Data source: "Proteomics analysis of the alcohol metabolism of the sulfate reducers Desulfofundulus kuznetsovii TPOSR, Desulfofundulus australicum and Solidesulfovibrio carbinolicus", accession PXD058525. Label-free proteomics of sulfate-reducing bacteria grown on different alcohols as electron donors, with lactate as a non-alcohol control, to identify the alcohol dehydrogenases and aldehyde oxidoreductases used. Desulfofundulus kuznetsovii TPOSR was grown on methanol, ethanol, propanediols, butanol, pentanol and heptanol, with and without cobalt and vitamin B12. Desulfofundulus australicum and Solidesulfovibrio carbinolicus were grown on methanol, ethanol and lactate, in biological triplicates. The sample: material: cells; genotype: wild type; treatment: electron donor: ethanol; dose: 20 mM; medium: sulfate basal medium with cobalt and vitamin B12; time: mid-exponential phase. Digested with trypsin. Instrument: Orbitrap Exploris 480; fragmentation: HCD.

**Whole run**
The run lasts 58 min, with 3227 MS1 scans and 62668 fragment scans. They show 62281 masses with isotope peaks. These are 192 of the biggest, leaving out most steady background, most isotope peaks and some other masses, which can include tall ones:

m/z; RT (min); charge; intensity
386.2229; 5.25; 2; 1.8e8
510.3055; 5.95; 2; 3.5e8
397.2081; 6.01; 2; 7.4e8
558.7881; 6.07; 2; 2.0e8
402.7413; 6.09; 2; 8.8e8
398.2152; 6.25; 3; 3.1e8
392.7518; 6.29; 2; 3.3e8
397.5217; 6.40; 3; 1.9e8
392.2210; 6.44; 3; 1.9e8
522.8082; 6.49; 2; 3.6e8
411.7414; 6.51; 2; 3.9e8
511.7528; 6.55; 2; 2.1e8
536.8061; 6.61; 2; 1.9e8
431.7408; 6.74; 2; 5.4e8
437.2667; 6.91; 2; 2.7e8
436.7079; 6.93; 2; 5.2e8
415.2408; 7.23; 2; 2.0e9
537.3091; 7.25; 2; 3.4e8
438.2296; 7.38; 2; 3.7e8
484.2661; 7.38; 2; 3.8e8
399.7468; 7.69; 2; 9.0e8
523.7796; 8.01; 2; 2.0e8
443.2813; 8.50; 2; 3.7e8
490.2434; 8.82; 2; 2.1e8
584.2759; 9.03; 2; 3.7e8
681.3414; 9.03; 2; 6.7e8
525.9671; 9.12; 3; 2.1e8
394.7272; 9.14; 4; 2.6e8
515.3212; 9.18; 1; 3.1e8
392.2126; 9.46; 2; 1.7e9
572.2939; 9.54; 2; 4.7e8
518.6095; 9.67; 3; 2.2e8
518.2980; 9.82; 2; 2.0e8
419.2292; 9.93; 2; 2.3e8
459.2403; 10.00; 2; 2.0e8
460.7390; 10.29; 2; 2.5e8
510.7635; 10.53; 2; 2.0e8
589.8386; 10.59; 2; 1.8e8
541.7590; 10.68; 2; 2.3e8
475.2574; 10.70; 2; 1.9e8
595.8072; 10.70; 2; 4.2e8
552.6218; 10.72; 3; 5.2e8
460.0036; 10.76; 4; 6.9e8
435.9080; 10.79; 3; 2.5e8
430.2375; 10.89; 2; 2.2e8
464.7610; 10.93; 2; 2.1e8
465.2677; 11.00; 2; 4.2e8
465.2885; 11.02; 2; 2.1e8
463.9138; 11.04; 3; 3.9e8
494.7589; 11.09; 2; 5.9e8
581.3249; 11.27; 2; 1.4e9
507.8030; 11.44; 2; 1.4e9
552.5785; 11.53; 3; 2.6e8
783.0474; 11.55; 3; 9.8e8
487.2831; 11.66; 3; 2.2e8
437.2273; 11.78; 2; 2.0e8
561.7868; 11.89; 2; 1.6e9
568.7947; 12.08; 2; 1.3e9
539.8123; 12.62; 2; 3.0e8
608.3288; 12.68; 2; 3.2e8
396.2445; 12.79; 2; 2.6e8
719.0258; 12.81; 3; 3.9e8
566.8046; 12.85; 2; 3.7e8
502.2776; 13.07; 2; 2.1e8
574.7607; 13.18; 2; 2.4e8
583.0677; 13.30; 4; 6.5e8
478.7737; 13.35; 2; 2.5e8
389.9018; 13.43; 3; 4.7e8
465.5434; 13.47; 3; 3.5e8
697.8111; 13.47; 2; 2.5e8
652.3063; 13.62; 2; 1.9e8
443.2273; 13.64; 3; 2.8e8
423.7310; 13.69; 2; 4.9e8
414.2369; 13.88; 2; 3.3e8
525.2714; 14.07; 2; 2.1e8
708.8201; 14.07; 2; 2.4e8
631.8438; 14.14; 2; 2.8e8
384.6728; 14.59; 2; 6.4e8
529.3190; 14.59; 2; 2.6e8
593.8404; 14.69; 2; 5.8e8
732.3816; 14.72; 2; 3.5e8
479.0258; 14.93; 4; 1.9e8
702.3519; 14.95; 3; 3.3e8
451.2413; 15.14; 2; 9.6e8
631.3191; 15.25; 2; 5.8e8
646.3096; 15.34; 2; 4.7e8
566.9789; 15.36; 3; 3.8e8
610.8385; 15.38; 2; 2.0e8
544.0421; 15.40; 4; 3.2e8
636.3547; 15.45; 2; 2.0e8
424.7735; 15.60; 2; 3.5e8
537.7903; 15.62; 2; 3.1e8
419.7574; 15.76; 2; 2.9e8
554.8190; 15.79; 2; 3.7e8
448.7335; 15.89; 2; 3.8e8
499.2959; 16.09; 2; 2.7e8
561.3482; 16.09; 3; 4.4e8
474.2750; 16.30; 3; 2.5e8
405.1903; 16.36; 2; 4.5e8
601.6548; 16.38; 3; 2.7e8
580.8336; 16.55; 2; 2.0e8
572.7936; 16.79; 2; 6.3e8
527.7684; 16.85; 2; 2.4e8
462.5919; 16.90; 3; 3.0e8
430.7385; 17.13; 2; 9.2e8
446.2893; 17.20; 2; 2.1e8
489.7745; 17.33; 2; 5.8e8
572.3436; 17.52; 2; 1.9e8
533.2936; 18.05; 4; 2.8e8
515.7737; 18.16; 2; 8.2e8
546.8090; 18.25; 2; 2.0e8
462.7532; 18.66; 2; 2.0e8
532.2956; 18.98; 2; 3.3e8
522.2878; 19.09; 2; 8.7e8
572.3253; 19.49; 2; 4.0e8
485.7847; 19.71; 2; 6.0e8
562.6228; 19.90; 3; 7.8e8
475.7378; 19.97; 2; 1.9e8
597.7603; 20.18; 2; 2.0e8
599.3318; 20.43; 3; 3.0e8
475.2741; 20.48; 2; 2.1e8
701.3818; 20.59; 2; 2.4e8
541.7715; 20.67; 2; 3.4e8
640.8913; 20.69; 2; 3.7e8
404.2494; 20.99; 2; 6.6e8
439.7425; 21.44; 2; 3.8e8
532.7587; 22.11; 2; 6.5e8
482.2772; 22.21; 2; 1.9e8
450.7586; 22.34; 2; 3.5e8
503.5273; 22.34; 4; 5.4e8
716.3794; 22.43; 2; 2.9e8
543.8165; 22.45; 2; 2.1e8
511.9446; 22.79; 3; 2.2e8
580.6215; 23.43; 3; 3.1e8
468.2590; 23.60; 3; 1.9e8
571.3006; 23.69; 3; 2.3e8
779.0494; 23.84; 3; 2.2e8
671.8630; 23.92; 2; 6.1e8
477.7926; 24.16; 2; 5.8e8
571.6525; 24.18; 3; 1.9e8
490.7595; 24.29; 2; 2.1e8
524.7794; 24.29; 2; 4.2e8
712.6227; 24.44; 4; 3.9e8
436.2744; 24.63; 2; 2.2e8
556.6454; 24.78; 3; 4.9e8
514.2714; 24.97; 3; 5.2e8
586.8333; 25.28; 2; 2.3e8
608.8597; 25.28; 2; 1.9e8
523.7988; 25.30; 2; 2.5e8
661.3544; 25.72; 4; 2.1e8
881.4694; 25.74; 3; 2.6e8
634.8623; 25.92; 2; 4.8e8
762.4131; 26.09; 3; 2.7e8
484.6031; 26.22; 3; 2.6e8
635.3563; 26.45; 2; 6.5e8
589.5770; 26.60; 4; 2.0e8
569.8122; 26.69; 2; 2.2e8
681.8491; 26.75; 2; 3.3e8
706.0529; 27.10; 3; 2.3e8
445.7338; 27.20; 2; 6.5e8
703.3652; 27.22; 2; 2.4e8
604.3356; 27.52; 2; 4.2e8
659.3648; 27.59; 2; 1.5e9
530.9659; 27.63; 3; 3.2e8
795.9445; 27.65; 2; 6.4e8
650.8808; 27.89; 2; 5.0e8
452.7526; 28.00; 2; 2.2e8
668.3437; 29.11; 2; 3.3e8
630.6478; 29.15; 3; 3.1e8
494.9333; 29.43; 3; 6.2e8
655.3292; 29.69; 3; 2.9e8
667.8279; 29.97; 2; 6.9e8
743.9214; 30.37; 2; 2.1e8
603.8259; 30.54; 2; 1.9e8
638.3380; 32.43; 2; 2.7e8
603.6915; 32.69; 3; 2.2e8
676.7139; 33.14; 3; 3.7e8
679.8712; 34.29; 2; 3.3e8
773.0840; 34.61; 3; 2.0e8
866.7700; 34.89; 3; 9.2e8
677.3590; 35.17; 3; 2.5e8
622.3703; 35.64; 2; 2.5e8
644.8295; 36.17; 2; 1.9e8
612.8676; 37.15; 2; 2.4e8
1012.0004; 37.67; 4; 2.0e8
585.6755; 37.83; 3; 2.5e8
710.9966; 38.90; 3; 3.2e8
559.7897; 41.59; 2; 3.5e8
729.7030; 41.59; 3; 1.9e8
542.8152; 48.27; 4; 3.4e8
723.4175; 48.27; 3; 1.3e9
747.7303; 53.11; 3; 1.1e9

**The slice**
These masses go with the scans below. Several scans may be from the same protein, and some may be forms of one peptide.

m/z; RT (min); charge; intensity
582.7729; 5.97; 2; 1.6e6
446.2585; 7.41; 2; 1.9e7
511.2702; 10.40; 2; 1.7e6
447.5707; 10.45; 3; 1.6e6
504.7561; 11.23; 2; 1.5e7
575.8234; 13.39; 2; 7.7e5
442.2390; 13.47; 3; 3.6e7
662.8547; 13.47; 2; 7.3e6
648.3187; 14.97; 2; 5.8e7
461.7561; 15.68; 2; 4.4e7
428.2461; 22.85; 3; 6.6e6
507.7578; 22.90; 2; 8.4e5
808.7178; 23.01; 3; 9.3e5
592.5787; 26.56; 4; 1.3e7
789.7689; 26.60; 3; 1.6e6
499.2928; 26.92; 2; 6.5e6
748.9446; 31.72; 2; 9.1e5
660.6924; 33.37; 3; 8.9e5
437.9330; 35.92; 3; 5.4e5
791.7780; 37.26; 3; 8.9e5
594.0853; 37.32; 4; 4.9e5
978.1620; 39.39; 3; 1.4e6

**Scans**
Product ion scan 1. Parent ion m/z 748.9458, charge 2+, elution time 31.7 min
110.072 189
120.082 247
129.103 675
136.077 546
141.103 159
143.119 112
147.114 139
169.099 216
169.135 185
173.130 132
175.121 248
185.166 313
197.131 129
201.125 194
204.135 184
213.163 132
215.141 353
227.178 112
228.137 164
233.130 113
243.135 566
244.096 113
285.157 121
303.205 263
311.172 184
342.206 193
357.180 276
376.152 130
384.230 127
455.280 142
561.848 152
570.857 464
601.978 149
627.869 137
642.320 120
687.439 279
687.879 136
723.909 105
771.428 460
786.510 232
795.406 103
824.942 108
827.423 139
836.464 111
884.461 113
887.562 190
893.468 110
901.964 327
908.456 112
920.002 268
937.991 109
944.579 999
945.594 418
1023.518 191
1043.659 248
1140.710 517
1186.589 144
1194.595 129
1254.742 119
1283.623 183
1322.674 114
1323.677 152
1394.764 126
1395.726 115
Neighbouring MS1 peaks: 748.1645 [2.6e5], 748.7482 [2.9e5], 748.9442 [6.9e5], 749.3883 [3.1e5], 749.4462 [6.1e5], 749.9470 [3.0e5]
Best candidate: LENPVGTVSIAIVGK (prob. 0.99)
From: CTP synthase (pyrG, A0A4P6HL46, Solidesulfovibrio carbinolicus)
Peak assignments: y1 (147.114); y2 (204.135); y3 (303.205); y7 (687.439); y8 (786.510); y9 (887.562); y10 (944.579); y11 (1043.659); y12 (1140.710); y12++ (570.857); y13 (1254.742); y13++ (627.869); b2 (243.135); b3 (357.180); y1-H2O (129.103); y12-H2O++ (561.848); a2 (215.141); internal-NPV (311.172)

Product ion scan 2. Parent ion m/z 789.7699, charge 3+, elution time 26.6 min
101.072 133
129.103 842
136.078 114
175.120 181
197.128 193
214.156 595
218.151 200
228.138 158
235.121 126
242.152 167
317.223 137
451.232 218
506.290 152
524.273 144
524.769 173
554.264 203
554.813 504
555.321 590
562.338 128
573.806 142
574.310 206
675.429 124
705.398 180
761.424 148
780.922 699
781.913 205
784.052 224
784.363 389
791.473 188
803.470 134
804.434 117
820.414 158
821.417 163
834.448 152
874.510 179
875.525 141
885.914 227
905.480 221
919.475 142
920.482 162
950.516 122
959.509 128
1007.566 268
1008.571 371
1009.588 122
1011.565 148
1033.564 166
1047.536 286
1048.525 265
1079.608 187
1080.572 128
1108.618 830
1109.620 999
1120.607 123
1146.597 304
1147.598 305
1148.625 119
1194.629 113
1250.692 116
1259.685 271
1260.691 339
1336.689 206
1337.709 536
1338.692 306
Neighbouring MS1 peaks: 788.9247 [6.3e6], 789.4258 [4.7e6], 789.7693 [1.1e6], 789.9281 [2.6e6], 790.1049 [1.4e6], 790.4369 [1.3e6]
Best candidate: RGDYLGGTVQVIPHITDEIKR (prob. 0.90)
From: CTP synthase (pyrG, A0A4P6HL46, Solidesulfovibrio carbinolicus)
Peak assignments: y1 (175.120); y6 (761.424); y7 (874.510); y8 (1011.565); y8++ (506.290); y9 (1108.618); y9++ (554.813); b8 (820.414); b9 (919.475); b10 (1047.536); b10++ (524.273); b11 (1146.597); b11++ (573.806); b12 (1259.685); b9-H2O++ (451.232); internal-LGG (228.138); imm(Q) (101.072); imm(Y) (136.078); b8 isotope (821.417); b9 isotope (920.482); y9 isotope (1109.620); b11 isotope (1147.598); b12 isotope (1260.691)

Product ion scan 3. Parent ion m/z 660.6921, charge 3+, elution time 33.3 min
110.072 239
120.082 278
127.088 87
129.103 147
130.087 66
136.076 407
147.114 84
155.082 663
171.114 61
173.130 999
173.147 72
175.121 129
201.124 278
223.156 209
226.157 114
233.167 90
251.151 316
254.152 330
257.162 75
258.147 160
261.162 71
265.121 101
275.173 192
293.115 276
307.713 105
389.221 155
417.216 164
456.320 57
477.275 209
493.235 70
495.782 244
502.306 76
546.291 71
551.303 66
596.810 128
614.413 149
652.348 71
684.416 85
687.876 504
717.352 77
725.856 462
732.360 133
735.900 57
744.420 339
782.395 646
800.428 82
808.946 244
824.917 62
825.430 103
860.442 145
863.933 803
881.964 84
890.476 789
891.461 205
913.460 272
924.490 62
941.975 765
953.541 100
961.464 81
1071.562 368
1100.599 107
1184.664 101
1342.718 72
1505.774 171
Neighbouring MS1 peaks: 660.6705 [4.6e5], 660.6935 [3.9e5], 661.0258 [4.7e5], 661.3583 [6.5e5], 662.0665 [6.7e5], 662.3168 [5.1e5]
Best candidate: SIYELPLRLYGEGVDQK (prob. 0.99)
From: CTP synthase (pyrG, A0A4P6HL46, Solidesulfovibrio carbinolicus)
Peak assignments: y1 (147.114); y2 (275.173); y5 (546.291); y7 (732.360); y12++ (687.876); y13++ (744.420); y14++ (808.946); y15++ (890.476); b2 (201.124); b4 (493.235); y1-H2O (129.103); y1-NH3 (130.087); y2-H2O (257.162); y2-NH3 (258.147); y13-NH3++ (735.900); y14-NH3++ (800.428); y15-NH3++ (881.964); a2 (173.130); imm(Y) (136.076)

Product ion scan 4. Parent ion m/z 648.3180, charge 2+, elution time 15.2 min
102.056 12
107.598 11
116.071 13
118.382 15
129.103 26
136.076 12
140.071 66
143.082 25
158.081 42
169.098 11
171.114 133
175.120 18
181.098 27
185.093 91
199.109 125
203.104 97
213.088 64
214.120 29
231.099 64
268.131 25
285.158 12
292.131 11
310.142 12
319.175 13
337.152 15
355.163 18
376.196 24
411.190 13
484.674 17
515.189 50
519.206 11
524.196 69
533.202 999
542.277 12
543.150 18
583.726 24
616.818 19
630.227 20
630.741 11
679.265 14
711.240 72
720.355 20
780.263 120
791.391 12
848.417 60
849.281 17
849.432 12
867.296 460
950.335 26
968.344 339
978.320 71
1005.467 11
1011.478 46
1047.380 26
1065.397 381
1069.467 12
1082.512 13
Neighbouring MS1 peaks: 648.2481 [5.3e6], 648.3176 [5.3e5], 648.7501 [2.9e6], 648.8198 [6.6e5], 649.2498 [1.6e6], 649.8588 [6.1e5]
Best candidate: AAAAYGASEISER (prob. 0.90)
From: CTP synthase (pyrG, A0A4P6HL46, Solidesulfovibrio carbinolicus)
Peak assignments: y1 (175.120); y6 (720.355); y7 (791.391); y8 (848.417); y9 (1011.478); y10 (1082.512); b2 (143.082); b3 (214.120); b4 (285.158); imm(E) (102.056); imm(Y) (136.076)

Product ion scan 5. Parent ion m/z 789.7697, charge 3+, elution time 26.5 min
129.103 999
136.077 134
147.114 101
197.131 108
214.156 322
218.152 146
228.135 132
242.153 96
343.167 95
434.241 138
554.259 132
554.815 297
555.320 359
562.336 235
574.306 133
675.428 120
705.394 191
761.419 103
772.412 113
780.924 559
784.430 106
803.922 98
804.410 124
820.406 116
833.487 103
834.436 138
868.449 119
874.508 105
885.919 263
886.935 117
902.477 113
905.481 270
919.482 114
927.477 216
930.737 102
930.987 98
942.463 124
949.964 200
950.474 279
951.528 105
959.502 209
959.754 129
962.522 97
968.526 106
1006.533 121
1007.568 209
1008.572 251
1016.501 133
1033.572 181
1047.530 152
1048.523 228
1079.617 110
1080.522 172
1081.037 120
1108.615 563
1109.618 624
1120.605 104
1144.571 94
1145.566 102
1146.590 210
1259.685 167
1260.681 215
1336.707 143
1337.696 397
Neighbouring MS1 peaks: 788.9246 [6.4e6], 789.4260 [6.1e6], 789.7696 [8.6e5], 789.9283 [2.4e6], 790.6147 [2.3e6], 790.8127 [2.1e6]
The same precursor as scan 2 and at about the same time. Recurring here: scan 2's b9, b10, b11, b12, y6, y7, y9 and y9++.
Best candidate: RGDYLGGTVQVIPHITDEIKR (prob. 0.90)
From: CTP synthase (pyrG, A0A4P6HL46, Solidesulfovibrio carbinolicus)
Peak assignments: y6 (761.419); y7 (874.508); y9 (1108.615); y9++ (554.815); b8 (820.406); b9 (919.482); b10 (1047.530); b11 (1146.590); b12 (1259.685); imm(Y) (136.077); y9++ isotope (555.320); y9 isotope (1109.618); b12 isotope (1260.681)

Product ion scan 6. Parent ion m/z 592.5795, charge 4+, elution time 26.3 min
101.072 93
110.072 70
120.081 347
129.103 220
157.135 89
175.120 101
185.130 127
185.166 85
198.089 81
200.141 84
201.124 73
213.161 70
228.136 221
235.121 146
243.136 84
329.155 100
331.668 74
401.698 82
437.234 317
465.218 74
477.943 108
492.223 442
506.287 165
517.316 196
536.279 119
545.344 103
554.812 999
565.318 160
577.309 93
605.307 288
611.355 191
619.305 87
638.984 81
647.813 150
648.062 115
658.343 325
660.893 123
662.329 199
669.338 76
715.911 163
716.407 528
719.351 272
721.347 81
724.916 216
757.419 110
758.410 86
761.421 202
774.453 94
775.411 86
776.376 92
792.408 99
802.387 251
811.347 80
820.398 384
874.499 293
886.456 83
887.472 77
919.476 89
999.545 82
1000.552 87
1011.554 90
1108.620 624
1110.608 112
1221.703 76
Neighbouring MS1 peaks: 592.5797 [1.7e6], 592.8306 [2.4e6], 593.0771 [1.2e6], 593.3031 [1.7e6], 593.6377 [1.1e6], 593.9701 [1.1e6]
Same neutral mass as scan 2, at another charge and at about the same time. Recurring here: that scan's b9, y1, y6, y7, y8, y8++, y9 and y9++.
Best candidate: RGDYLGGTVQVIPHITDEIKR (prob. 0.99)
From: CTP synthase (pyrG, A0A4P6HL46, Solidesulfovibrio carbinolicus)
Peak assignments: y1 (175.120); y4 (545.344); y6 (761.421); y7 (874.499); y8 (1011.554); y8++ (506.287); y9 (1108.620); y9++ (554.812); y10 (1221.703); y10++ (611.355); y11++ (660.893); y12++ (724.916); y13++ (774.453); b3 (329.155); b4 (492.223); b5 (605.307); b6 (662.329); b6++ (331.668); b7 (719.351); b8 (820.398); b9 (919.476); y3-NH3++ (200.141); y12-H2O++ (715.911); y12-NH3++ (716.407); b8-H2O (802.387); b8-H2O++ (401.698); a5 (577.309); a8 (792.408); internal-VI-CO (185.166); internal-TV (201.124); internal-VI (213.161); internal-VQ (228.136); internal-PH (235.121); internal-EI (243.136); imm(Q) (101.072); imm(H) (110.072)
Further peaks fit a co-eluting peptide: IALEVPGVEEK (2+), giving b2 (185.130); y6 (658.343); y7 (757.419); y8 (886.456); y9 (999.545)

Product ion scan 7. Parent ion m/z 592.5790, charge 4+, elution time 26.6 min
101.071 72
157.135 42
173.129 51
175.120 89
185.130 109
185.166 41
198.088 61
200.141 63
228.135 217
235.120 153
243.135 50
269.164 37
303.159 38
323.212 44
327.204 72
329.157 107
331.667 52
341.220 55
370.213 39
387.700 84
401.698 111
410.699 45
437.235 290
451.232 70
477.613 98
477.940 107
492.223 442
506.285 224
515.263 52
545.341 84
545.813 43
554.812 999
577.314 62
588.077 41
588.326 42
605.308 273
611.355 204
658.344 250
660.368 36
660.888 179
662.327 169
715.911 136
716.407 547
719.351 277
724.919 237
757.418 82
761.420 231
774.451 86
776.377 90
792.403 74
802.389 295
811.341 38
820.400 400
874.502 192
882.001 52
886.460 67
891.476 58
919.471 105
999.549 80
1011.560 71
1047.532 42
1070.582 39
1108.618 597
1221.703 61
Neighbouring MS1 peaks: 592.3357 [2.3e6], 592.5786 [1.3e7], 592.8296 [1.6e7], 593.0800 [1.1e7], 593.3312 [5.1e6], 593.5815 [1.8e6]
Same neutral mass as scan 5, in a different charge state and at about the same time. Shared peaks include that scan's b8, b9, b10, y6, y7, y9 and y9++.
Best candidate: RGDYLGGTVQVIPHITDEIKR (prob. 0.99)
From: CTP synthase (pyrG, A0A4P6HL46, Solidesulfovibrio carbinolicus)
Peak assignments: y1 (175.120); y4 (545.341); y5 (660.368); y6 (761.420); y7 (874.502); y8 (1011.560); y8++ (506.285); y9 (1108.618); y9++ (554.812); y9+++ (370.213); y10 (1221.703); y10++ (611.355); y11++ (660.888); y12++ (724.919); y13++ (774.451); y16++ (882.001); b3 (329.157); b4 (492.223); b5 (605.308); b5++ (303.159); b6 (662.327); b6++ (331.667); b7 (719.351); b8 (820.400); b8++ (410.699); b9 (919.471); b10 (1047.532); y3-NH3++ (200.141); y9-H2O++ (545.813); y12-H2O++ (715.911); y12-NH3++ (716.407); b8-H2O (802.389); b8-H2O++ (401.698); b9-H2O++ (451.232); b10-H2O++ (515.263); a5 (577.314); a8 (792.403); a9 (891.476); precursor-H2O++++ (588.077); internal-VQ (228.135); internal-PH (235.120); internal-EI (243.135); internal-VQV (327.204); internal-QVI (341.220); imm(Q) (101.071); precursor-H2O++++ isotope (588.326)
Further peaks fit a co-eluting peptide: IALEVPGVEEK (2+), giving b2 (185.130); y6 (658.344); y7 (757.418); y8 (886.460); y10 (1070.582)

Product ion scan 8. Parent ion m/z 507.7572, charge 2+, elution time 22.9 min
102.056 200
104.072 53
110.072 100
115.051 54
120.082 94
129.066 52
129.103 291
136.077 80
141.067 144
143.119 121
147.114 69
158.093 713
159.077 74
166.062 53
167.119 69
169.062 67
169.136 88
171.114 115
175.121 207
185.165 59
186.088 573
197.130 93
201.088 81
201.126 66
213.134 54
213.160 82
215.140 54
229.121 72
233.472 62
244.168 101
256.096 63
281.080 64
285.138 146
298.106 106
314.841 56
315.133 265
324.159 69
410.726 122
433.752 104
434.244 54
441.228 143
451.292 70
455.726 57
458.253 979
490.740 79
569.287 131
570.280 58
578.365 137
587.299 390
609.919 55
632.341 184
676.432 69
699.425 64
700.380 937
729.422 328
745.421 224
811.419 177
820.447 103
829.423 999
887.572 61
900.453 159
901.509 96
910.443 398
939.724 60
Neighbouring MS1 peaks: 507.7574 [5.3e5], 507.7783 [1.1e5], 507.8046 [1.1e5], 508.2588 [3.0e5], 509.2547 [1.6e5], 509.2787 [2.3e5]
Best candidate: NAELEPWR (prob. 0.99)
From: CTP synthase (pyrG, A0A4P6HL46, Solidesulfovibrio carbinolicus)
Peak assignments: y1 (175.121); y3 (458.253); y4 (587.299); y5 (700.380); y6 (829.423); y7 (900.453); b2 (186.088); b3 (315.133); y3-NH3 (441.228); y4-H2O (569.287); y6-H2O (811.419); b2-NH3 (169.062); b3-NH3 (298.106); a2 (158.093); internal-AE (201.088); imm(E) (102.056)

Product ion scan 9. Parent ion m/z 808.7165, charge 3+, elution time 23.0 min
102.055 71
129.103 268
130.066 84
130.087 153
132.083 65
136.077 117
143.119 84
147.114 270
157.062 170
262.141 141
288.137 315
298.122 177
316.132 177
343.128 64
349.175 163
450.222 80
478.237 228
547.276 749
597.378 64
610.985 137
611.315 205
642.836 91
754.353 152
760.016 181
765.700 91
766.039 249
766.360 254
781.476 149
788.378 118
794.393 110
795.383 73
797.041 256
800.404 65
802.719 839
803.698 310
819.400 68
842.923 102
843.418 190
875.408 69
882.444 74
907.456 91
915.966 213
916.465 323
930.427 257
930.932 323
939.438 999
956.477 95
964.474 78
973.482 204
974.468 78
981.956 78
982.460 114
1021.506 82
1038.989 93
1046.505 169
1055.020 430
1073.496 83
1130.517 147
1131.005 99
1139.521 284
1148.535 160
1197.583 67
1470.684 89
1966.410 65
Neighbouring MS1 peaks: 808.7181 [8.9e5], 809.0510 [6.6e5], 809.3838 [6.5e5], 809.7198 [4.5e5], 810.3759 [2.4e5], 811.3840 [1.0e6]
Best candidate: EWYDFRTQTIEHRDPTSDK (prob. 0.99)
From: CTP synthase (pyrG, A0A4P6HL46, Solidesulfovibrio carbinolicus)
Peak assignments: y1 (147.114); y2 (262.141); y3 (349.175); y4 (450.222); y5 (547.276); y8++ (478.237); y15++ (915.966); y16++ (973.482); y17++ (1055.020); y18+++ (765.700); b2 (316.132); b14++ (939.438); b18++ (1139.521); y1-H2O (129.103); y1-NH3 (130.087); y7-H2O (800.404); y15-NH3++ (907.456); y16-H2O++ (964.474); y17-NH3++ (1046.505); b2-H2O (298.122); b14-H2O++ (930.427); b14-NH3++ (930.932); b17-NH3++ (1073.496); b18-H2O++ (1130.517); b18-NH3++ (1131.005); a1 (102.055); a2 (288.137); precursor-H2O+++ (802.719); imm(Y) (136.077); y15++ isotope (916.465)

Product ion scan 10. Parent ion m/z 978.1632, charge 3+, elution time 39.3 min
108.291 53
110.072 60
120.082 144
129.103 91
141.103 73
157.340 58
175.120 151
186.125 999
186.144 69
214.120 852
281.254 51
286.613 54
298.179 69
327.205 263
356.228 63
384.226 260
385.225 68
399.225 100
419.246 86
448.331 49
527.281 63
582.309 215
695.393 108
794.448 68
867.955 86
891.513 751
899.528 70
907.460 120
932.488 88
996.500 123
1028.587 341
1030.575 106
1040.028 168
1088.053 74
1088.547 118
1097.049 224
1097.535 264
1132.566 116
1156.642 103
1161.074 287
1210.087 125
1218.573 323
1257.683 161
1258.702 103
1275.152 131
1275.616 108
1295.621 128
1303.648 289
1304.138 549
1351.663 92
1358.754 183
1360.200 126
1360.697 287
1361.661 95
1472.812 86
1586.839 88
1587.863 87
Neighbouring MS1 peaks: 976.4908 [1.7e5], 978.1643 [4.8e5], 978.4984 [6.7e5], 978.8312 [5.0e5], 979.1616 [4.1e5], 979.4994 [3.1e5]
Best candidate: NVLGLDGANSEEFDLTTQHPVIYLMR (prob. 0.99)
From: CTP synthase (pyrG, A0A4P6HL46, Solidesulfovibrio carbinolicus)
Peak assignments: y1 (175.120); y3 (419.246); y4 (582.309); y5 (695.393); y6 (794.448); y7 (891.513); y8 (1028.587); y9 (1156.642); y10 (1257.683); y11 (1358.754); y13 (1586.839); y16++ (996.500); y17++ (1040.028); y18++ (1097.049); y19++ (1132.566); y20++ (1161.074); y21++ (1218.573); y22++ (1275.152); y23++ (1303.648); y24++ (1360.200); b2 (214.120); b3 (327.205); b4 (384.226); y18-H2O++ (1088.053); y18-NH3++ (1088.547); y21-NH3++ (1210.087); y24-NH3++ (1351.663); a2 (186.125); internal-LGLD (399.225); imm(H) (110.072); imm(F) (120.082); y24++ isotope (1360.697)

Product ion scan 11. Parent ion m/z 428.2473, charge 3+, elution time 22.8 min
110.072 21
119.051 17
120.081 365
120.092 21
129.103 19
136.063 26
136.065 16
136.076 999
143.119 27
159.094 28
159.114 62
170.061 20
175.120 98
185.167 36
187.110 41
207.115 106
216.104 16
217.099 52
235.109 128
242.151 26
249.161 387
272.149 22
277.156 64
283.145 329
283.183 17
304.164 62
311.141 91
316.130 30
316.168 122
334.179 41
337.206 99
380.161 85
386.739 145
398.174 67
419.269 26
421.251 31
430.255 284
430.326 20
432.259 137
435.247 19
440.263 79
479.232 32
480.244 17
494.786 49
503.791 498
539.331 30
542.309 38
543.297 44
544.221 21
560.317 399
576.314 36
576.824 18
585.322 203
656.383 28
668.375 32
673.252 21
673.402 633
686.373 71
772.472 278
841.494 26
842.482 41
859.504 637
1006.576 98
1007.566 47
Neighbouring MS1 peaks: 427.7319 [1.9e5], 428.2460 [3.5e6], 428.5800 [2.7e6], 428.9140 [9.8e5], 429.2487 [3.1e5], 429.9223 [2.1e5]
Best candidate: IYFSVIQKER (prob. 0.99)
From: CTP synthase (pyrG, A0A4P6HL46, Solidesulfovibrio carbinolicus)
Peak assignments: y1 (175.120); y2 (304.164); y3 (432.259); y4 (560.317); y5 (673.402); y5++ (337.206); y6 (772.472); y6++ (386.739); y7 (859.504); y7++ (430.255); y8 (1006.576); y8++ (503.791); y9++ (585.322); b2 (277.156); y4-H2O (542.309); y4-NH3 (543.297); y4-NH3++ (272.149); y7-H2O (841.494); y7-NH3 (842.482); y7-H2O++ (421.251); y8-H2O++ (494.786); y9-H2O++ (576.314); a2 (249.161); internal-SV-CO (159.114); internal-SV (187.110); internal-FS-CO (207.115); internal-FS-H2O (217.099); internal-FS (235.109); internal-IQ (242.151); internal-YF-CO (283.145); internal-YF (311.141); internal-FSV-H2O (316.168); internal-FSV (334.179); internal-YFS-H2O (380.161); internal-YFS (398.174); imm(F) (120.081); imm(Y) (136.076)

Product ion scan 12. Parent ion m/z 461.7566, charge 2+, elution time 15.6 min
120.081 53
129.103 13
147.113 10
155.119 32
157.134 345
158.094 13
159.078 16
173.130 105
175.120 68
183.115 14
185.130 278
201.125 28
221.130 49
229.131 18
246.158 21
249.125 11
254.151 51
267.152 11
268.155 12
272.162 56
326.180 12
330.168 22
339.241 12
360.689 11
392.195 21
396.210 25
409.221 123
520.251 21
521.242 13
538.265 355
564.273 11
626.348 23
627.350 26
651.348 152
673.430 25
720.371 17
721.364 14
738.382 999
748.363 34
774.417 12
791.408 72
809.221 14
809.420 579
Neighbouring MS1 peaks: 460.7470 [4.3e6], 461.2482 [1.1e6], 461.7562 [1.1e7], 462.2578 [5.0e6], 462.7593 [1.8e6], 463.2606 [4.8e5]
Best candidate: IASIEYAR (prob. 0.99)
From: CTP synthase (pyrG, A0A4P6HL46, Solidesulfovibrio carbinolicus)
Peak assignments: y1 (175.120); y2 (246.158); y3 (409.221); y4 (538.265); y5 (651.348); y5++ (326.180); y6 (738.382); y7 (809.420); b2 (185.130); b3 (272.162); y1-NH3 (158.094); y2-NH3 (229.131); y3-NH3 (392.195); y4-H2O (520.251); y4-NH3 (521.242); y6-H2O (720.371); y6-H2O++ (360.689); y7-H2O (791.408); y7-H2O++ (396.210); b3-H2O (254.151); a2 (157.134); internal-AS (159.078); internal-SI-CO (173.130); internal-SI-H2O (183.115); internal-SI (201.125); internal-SIE (330.168)

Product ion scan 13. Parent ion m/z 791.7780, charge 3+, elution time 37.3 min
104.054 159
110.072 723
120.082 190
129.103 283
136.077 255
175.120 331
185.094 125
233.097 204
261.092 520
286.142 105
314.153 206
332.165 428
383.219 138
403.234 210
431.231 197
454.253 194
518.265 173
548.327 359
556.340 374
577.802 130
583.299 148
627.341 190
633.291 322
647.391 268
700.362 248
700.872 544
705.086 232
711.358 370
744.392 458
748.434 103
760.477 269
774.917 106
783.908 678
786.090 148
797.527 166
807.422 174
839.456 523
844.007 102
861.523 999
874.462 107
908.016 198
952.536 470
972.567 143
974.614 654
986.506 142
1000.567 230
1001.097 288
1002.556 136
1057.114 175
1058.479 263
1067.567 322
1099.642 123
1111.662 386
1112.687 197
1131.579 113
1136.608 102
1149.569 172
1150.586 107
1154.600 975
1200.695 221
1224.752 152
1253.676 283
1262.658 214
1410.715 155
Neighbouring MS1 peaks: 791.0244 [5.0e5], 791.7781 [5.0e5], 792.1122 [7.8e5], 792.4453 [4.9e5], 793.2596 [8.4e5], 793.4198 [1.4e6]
Best candidate: MELGKENALYIHLTLVPYLR (prob. 0.99)
From: CTP synthase (pyrG, A0A4P6HL46, Solidesulfovibrio carbinolicus)
Peak assignments: y1 (175.120); y4 (548.327); y5 (647.391); y6 (760.477); y7 (861.523); y8 (974.614); y9 (1111.662); y9++ (556.340); y10 (1224.752); y15++ (908.016); y17++ (1000.567); y18++ (1057.114); y18+++ (705.086); b2 (261.092); b9 (986.506); b10 (1149.569); b11 (1262.658); b12++ (700.362); b14++ (807.422); a2 (233.097); precursor-NH3+++ (786.090); imm(M) (104.054); imm(H) (110.072); imm(Y) (136.077)

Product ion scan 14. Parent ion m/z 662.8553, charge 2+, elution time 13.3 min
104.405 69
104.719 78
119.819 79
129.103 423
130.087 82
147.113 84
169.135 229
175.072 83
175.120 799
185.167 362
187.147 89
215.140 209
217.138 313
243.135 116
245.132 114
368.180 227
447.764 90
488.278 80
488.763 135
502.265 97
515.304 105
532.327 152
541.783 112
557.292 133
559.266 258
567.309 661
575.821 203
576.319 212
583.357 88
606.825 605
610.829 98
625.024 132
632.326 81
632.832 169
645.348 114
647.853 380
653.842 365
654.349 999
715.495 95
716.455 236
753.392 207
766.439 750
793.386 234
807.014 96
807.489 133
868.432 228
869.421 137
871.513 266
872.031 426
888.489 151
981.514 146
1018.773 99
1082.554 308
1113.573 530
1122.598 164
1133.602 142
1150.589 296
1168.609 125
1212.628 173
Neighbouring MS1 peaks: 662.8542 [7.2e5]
Best candidate: SSPMRPHPLFR (prob. 0.95)
From: CTP synthase (pyrG, A0A4P6HL46, Solidesulfovibrio carbinolicus)
Peak assignments: y1 (175.120); y4 (532.327); y6 (766.439); y9++ (575.821); b2 (175.072); b5 (559.266); b7 (793.386); b9++ (502.265); b10 (1150.589); y4-NH3 (515.304); y9-NH3 (1133.602); y9-NH3++ (567.309); y10-NH3++ (610.829); a10 (1122.598); internal-RPHP (488.278); y9++ isotope (576.319)

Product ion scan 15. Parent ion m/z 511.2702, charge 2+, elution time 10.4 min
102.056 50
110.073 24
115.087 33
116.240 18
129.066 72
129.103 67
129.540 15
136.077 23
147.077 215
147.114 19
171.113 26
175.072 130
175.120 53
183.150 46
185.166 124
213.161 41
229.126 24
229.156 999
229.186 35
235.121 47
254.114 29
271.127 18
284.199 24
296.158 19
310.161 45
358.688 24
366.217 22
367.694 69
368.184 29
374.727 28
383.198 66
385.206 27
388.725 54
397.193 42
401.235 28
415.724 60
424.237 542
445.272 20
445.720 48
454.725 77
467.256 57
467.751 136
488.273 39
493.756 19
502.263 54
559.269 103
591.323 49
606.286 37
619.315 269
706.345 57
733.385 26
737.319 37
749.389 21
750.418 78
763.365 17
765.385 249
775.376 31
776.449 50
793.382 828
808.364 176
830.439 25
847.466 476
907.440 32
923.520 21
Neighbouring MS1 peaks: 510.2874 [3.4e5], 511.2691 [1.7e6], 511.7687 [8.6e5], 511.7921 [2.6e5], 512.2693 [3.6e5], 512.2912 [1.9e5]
Relative to scan 14, this peptide measures about 303.17 Da lighter. The peaks in common include that scan's b2, b5 and b7. Shifted by that mass, divided by the ion's charge: scan 14's y4 to 229.156 (y2 here), y9++ to 424.237 (y7++ here).
Best candidate: SSPMRPHPL (prob. 0.99)
From: CTP synthase (pyrG, A0A4P6HL46, Solidesulfovibrio carbinolicus)
Peak assignments: y2 (229.156); y3 (366.217); y6 (750.418); y7 (847.466); y7++ (424.237); y8++ (467.751); b2 (175.072); b5 (559.269); b7 (793.382); b7++ (397.193); b8++ (445.720); y6-NH3 (733.385); y7-NH3 (830.439); y7-NH3++ (415.724); b3-H2O (254.114); b7-H2O (775.376); a2 (147.077); a7 (765.385); precursor-H2O++ (502.263); internal-PH (235.121); internal-PMR (385.206); internal-RPHP (488.273); internal-PMRPH (619.315); imm(H) (110.073)

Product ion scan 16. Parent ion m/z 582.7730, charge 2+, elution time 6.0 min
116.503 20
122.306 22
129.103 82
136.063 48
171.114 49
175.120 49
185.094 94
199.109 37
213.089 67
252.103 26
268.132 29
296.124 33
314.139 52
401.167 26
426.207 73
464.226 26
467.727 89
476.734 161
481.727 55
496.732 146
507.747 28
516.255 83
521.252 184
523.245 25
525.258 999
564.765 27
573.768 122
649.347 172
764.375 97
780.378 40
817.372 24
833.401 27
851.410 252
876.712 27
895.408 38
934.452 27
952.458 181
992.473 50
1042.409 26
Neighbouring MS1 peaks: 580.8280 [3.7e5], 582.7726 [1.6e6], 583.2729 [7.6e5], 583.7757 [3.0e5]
Best candidate: DPTSDKGGTMR (prob. 0.99)
From: CTP synthase (pyrG, A0A4P6HL46, Solidesulfovibrio carbinolicus)
Peak assignments: y1 (175.120); y4 (464.226); y5 (521.252); y6 (649.347); y7 (764.375); y8 (851.410); y8++ (426.207); y9 (952.458); y9++ (476.734); y10++ (525.258); b2 (213.089); b3 (314.139); b4 (401.167); y8-H2O (833.401); y9-H2O (934.452); y9-H2O++ (467.727); y10-H2O++ (516.255); b3-H2O (296.124); a2 (185.094); precursor-H2O++ (573.768); internal-PT-CO (171.114); internal-PT (199.109)

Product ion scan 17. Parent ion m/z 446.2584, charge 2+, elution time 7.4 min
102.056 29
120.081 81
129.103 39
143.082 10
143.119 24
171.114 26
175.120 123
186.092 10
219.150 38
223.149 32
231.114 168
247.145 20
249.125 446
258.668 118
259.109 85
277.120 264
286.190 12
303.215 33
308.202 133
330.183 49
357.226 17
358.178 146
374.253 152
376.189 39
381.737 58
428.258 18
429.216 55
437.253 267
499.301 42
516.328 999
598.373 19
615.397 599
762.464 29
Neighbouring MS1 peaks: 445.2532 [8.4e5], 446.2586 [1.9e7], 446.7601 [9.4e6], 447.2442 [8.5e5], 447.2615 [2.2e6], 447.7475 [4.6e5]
Best candidate: EFVAAAKR (prob. 0.99)
From: CTP synthase (pyrG, A0A4P6HL46, Solidesulfovibrio carbinolicus)
Peak assignments: y1 (175.120); y2 (303.215); y3 (374.253); y4++ (223.149); y5 (516.328); y5++ (258.668); y6 (615.397); y6++ (308.202); y7 (762.464); y7++ (381.737); b2 (277.120); b3 (376.189); y2-NH3 (286.190); y3-NH3 (357.226); y5-NH3 (499.301); y6-NH3 (598.373); b2-H2O (259.109); b3-H2O (358.178); b4-H2O (429.216); a1 (102.056); a2 (249.125); precursor-H2O++ (437.253); internal-AA (143.082); internal-VA-CO (143.119); internal-VA (171.114); internal-FV-CO (219.150); internal-FV (247.145); imm(F) (120.081)

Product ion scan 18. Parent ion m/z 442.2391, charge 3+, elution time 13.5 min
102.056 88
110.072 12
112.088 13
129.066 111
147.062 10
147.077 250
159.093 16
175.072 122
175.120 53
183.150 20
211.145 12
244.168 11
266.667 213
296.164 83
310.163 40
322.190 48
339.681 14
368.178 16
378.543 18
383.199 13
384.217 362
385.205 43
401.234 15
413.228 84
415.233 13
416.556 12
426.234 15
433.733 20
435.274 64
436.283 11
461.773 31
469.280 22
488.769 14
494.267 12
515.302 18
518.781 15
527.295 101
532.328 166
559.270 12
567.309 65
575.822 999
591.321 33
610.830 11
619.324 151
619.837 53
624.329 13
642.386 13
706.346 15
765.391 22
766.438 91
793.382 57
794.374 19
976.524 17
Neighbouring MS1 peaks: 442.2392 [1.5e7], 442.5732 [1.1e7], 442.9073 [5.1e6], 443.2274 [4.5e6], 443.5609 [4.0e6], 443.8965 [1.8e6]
Same neutral mass as scan 14, in a different charge state and at about the same time. Shared peaks include that scan's b2, b5, b7, y1, y4, y6 and y9++.
Best candidate: SSPMRPHPLFR (prob. 0.99)
From: CTP synthase (pyrG, A0A4P6HL46, Solidesulfovibrio carbinolicus)
Peak assignments: y1 (175.120); y2 (322.190); y3 (435.274); y4 (532.328); y4++ (266.667); y6 (766.438); y7++ (461.773); y8++ (527.295); y9++ (575.822); y9+++ (384.217); y10+++ (413.228); b2 (175.072); b5 (559.270); b7 (793.382); y4-NH3 (515.302); y8-NH3++ (518.781); y9-NH3++ (567.309); y10-NH3++ (610.830); a2 (147.077); a7 (765.391); internal-PL-CO (183.150); internal-PL (211.145); internal-PMR (385.205); imm(H) (110.072); imm(R-NH3) (112.088)

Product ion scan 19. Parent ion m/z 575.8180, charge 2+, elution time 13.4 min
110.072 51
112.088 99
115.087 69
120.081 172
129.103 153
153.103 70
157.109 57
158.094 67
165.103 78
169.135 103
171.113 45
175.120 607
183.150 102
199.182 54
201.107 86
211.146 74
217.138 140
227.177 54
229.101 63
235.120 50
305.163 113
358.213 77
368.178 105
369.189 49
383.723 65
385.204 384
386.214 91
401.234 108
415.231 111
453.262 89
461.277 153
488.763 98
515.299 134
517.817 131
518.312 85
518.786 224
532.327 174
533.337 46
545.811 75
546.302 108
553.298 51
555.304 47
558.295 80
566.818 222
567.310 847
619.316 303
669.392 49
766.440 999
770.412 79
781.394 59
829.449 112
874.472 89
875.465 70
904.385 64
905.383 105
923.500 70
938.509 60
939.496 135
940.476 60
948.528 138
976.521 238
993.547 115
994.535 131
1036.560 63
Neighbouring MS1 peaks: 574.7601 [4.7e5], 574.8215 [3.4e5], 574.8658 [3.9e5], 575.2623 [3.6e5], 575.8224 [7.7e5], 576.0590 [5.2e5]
Relative to scan 18, the neutral mass is about 174.07 Da lighter. Recurring here: scan 18's y1, y4 and y6. Shifted by that mass: scan 18's b5 to 385.204 (b3 here), b7 to 619.316 (b5 here).
Best candidate: PMRPHPLFR (prob. 0.90)
From: CTP synthase (pyrG, A0A4P6HL46, Solidesulfovibrio carbinolicus)
Peak assignments: y1 (175.120); y4 (532.327); y5 (669.392); y6 (766.440); y6++ (383.723); b2 (229.101); b3 (385.204); b5 (619.316); b7 (829.449); b7++ (415.231); b8 (976.521); b8++ (488.763); y1-H2O (157.109); y1-NH3 (158.094); y2-NH3 (305.163); y4-NH3 (515.299); y7-NH3++ (453.262); y8-NH3 (1036.560); y8-NH3++ (518.786); b3-NH3 (368.178); a2 (201.107); a8 (948.528); precursor-H2O++ (566.818); precursor-NH3++ (567.310); internal-PL-CO (183.150); internal-PL (211.146); internal-PH (235.120); internal-PLF (358.213); imm(H) (110.072); imm(R-NH3) (112.088); imm(F) (120.081)

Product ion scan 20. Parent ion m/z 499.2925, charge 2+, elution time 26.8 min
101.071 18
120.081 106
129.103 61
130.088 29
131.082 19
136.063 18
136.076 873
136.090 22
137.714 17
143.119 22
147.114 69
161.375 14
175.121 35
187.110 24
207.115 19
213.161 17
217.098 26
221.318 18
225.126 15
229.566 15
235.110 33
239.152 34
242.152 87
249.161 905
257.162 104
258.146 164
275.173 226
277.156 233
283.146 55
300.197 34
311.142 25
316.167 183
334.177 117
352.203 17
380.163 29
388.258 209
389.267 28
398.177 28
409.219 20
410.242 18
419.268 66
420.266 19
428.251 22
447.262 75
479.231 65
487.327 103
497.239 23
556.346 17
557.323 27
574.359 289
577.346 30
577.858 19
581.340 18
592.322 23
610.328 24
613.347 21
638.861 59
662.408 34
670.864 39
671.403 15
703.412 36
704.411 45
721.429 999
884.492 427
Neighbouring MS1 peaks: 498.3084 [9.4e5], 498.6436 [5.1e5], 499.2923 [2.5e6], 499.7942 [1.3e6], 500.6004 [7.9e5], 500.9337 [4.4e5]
Compared with scan 11, this peptide measures about 285.15 Da lighter. Recurring here: that scan's b2. Moved by the same mass: that scan's y3 to 147.114 (y1 here), y4 to 275.173 (y2 here), y5 to 388.258 (y3 here), y6 to 487.327 (y4 here), y7 to 574.359 (y5 here).
Best candidate: IYFSVIQK (prob. 0.99)
From: CTP synthase (pyrG, A0A4P6HL46, Solidesulfovibrio carbinolicus)
Peak assignments: y1 (147.114); y2 (275.173); y3 (388.258); y4 (487.327); y5 (574.359); y6 (721.429); y7 (884.492); b2 (277.156); b5 (610.328); y1-H2O (129.103); y1-NH3 (130.088); y2-H2O (257.162); y2-NH3 (258.146); y5-H2O (556.346); y6-H2O (703.412); b5-H2O (592.322); a2 (249.161); internal-SV (187.110); internal-FS-CO (207.115); internal-VI (213.161); internal-FS-H2O (217.098); internal-FS (235.110); internal-IQ (242.152); internal-YF-CO (283.146); internal-SVI (300.197); internal-YF (311.142); internal-FSV-H2O (316.167); internal-FSV (334.177); internal-YFS-H2O (380.163); internal-YFS (398.177); internal-SVIQ (428.251); internal-FSVI (447.262); internal-YFSV (497.239); imm(Q) (101.071); imm(F) (120.081); imm(Y) (136.076)

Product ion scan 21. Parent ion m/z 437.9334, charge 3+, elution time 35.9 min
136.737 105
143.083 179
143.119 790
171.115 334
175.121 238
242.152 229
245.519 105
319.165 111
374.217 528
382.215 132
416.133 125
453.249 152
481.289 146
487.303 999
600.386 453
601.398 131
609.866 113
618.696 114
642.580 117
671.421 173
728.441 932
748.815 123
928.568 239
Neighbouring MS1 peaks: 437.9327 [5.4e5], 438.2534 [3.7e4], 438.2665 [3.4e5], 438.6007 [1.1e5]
Best candidate: GLAAASIGALLQAR (prob. 0.99)
From: CTP synthase (pyrG, A0A4P6HL46, Solidesulfovibrio carbinolicus)
Peak assignments: y1 (175.121); y3 (374.217); y4 (487.303); y5 (600.386); y6 (671.421); y7 (728.441); y9 (928.568); b2 (171.115); b3 (242.152); b6-H2O (453.249); a2 (143.119); internal-AA (143.083)

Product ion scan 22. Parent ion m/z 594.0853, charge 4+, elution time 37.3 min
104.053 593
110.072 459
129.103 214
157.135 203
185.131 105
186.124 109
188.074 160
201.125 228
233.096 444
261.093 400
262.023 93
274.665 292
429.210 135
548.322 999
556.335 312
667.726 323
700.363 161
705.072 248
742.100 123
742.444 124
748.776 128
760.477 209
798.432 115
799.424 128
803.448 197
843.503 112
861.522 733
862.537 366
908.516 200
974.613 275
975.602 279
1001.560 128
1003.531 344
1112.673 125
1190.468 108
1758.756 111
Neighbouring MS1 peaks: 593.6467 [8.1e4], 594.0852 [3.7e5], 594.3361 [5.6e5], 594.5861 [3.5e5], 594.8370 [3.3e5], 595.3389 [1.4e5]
The same neutral mass as scan 13, at another charge and at about the same time. Shared peaks include that scan's b2, b12++, y4, y6, y7, y8, y9++ and y18+++.
Best candidate: MELGKENALYIHLTLVPYLR (prob. 0.90)
From: CTP synthase (pyrG, A0A4P6HL46, Solidesulfovibrio carbinolicus)
Peak assignments: y4 (548.322); y4++ (274.665); y6 (760.477); y7 (861.522); y8 (974.613); y9++ (556.335); y14++ (843.503); y18+++ (705.072); b2 (261.093); b12++ (700.363); y12-NH3++ (742.444); b14-H2O++ (798.432); a2 (233.096); internal-AL-CO (157.135); internal-AL (185.131); internal-GK (186.124); internal-GKEN (429.210); imm(M) (104.053); imm(H) (110.072)

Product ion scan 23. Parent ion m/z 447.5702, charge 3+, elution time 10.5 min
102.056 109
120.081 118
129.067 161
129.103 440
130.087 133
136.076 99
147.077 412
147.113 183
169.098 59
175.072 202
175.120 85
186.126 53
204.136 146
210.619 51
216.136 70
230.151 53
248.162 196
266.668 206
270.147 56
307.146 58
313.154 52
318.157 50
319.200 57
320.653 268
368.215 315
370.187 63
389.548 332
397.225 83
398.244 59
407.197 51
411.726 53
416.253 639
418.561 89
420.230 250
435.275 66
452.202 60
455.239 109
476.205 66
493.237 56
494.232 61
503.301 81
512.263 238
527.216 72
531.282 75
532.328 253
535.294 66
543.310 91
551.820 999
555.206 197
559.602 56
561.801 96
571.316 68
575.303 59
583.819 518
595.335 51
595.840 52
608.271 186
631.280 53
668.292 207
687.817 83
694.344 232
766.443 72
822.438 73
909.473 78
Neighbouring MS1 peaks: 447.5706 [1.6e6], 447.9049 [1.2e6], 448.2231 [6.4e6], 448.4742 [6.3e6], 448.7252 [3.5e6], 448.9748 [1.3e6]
Compared with scan 14, this peptide measures about 15.99 Da heavier. Recurring here: scan 14's b2, y1, y4 and y6. Moved by the same mass, divided by the ion's charge: scan 14's y9++ to 583.819.
Best candidate: SSPM[+15.9949]RPHPLFR (prob. 0.99)
From: CTP synthase (pyrG, A0A4P6HL46, Solidesulfovibrio carbinolicus)
Peak assignments: y1 (175.120); y3 (435.275); y4 (532.328); y4++ (266.668); y6 (766.443); y8++ (535.294); y9++ (583.819); y9+++ (389.548); y10+++ (418.561); b2 (175.072); y9-CH4SO++ (551.820); y9-NH3++ (575.303); a2 (147.077); imm(F) (120.081)

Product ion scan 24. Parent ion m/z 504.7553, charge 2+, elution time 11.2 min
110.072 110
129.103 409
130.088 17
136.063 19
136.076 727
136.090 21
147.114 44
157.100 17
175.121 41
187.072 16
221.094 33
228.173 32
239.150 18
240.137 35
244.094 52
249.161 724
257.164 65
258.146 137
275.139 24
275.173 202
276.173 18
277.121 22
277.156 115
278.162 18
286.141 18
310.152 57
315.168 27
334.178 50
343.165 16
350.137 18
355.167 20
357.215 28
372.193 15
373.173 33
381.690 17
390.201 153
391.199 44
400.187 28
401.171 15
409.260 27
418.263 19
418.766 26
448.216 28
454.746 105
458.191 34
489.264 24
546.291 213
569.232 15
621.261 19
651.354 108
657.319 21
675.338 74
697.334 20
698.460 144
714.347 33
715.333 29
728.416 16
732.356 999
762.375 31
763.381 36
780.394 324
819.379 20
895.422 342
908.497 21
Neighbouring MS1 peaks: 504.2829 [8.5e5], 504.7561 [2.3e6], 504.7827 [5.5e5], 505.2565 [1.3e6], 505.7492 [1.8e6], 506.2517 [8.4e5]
Compared with scan 3, the neutral mass is about 971.56 Da lighter. Shared peaks include that scan's y1, y2, y5 and y7.
Best candidate: LYGEGVDQK (prob. 0.99)
From: CTP synthase (pyrG, A0A4P6HL46, Solidesulfovibrio carbinolicus)
Peak assignments: y1 (147.114); y2 (275.173); y3 (390.201); y4 (489.264); y5 (546.291); y6 (675.338); y7 (732.356); y8 (895.422); y8++ (448.216); b2 (277.156); b3 (334.178); y1-H2O (129.103); y1-NH3 (130.088); y2-H2O (257.164); y2-NH3 (258.146); y3-H2O (372.193); y3-NH3 (373.173); y6-H2O (657.319); y7-H2O (714.347); y7-NH3 (715.333); a2 (249.161); internal-GV (157.100); internal-GE (187.072); internal-YG (221.094); internal-DQ (244.094); internal-EGV (286.141); internal-VDQ (343.165); internal-YGE (350.137); internal-GVDQ (400.187); internal-EGVD (401.171); imm(Y) (136.076)
Further peaks fit a co-eluting peptide: VKEFISER (2+), giving y1 (175.121); b2 (228.173); b3 (357.215); y3 (391.199); y5 (651.354); y6 (780.394)

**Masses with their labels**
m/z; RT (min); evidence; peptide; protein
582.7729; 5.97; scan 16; DPTSDKGGTMR; pyrG
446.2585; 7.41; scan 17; EFVAAAKR; pyrG
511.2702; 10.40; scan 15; SSPMRPHPL; pyrG
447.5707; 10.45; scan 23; SSPM[+15.9949]RPHPLFR; pyrG
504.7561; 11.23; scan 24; LYGEGVDQK; pyrG
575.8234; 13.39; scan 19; PMRPHPLFR; pyrG
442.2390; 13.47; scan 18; SSPMRPHPLFR; pyrG
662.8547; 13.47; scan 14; SSPMRPHPLFR; pyrG
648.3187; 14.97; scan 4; AAAAYGASEISER; pyrG
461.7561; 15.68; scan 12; IASIEYAR; pyrG
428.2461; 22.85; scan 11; IYFSVIQKER; pyrG
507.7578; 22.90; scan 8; NAELEPWR; pyrG
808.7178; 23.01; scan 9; EWYDFRTQTIEHRDPTSDK; pyrG
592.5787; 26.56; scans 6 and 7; RGDYLGGTVQVIPHITDEIKR; pyrG
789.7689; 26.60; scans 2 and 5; RGDYLGGTVQVIPHITDEIKR; pyrG
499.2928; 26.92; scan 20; IYFSVIQK; pyrG
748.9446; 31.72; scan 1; LENPVGTVSIAIVGK; pyrG
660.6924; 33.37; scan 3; SIYELPLRLYGEGVDQK; pyrG
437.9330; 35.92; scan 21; GLAAASIGALLQAR; pyrG
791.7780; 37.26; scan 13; MELGKENALYIHLTLVPYLR; pyrG
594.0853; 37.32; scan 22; MELGKENALYIHLTLVPYLR; pyrG
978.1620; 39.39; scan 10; NVLGLDGANSEEFDLTTQHPVIYLMR; pyrG

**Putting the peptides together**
- Scans 1, 2, 3, 4, 5, 6, 7, 8, 9, 10, 11, 12, 13, 14, 15, 16, 17, 18, 19, 20, 21, 22, 23 and 24: 18 peptides of CTP synthase (pyrG, A0A4P6HL46, Solidesulfovibrio carbinolicus). These scans cover residues 19-32, 95-125, 162-181, 243-259, 270-277, 283-297, 363-370, 393-442, 456-468 and 522-540 of its 543 residues.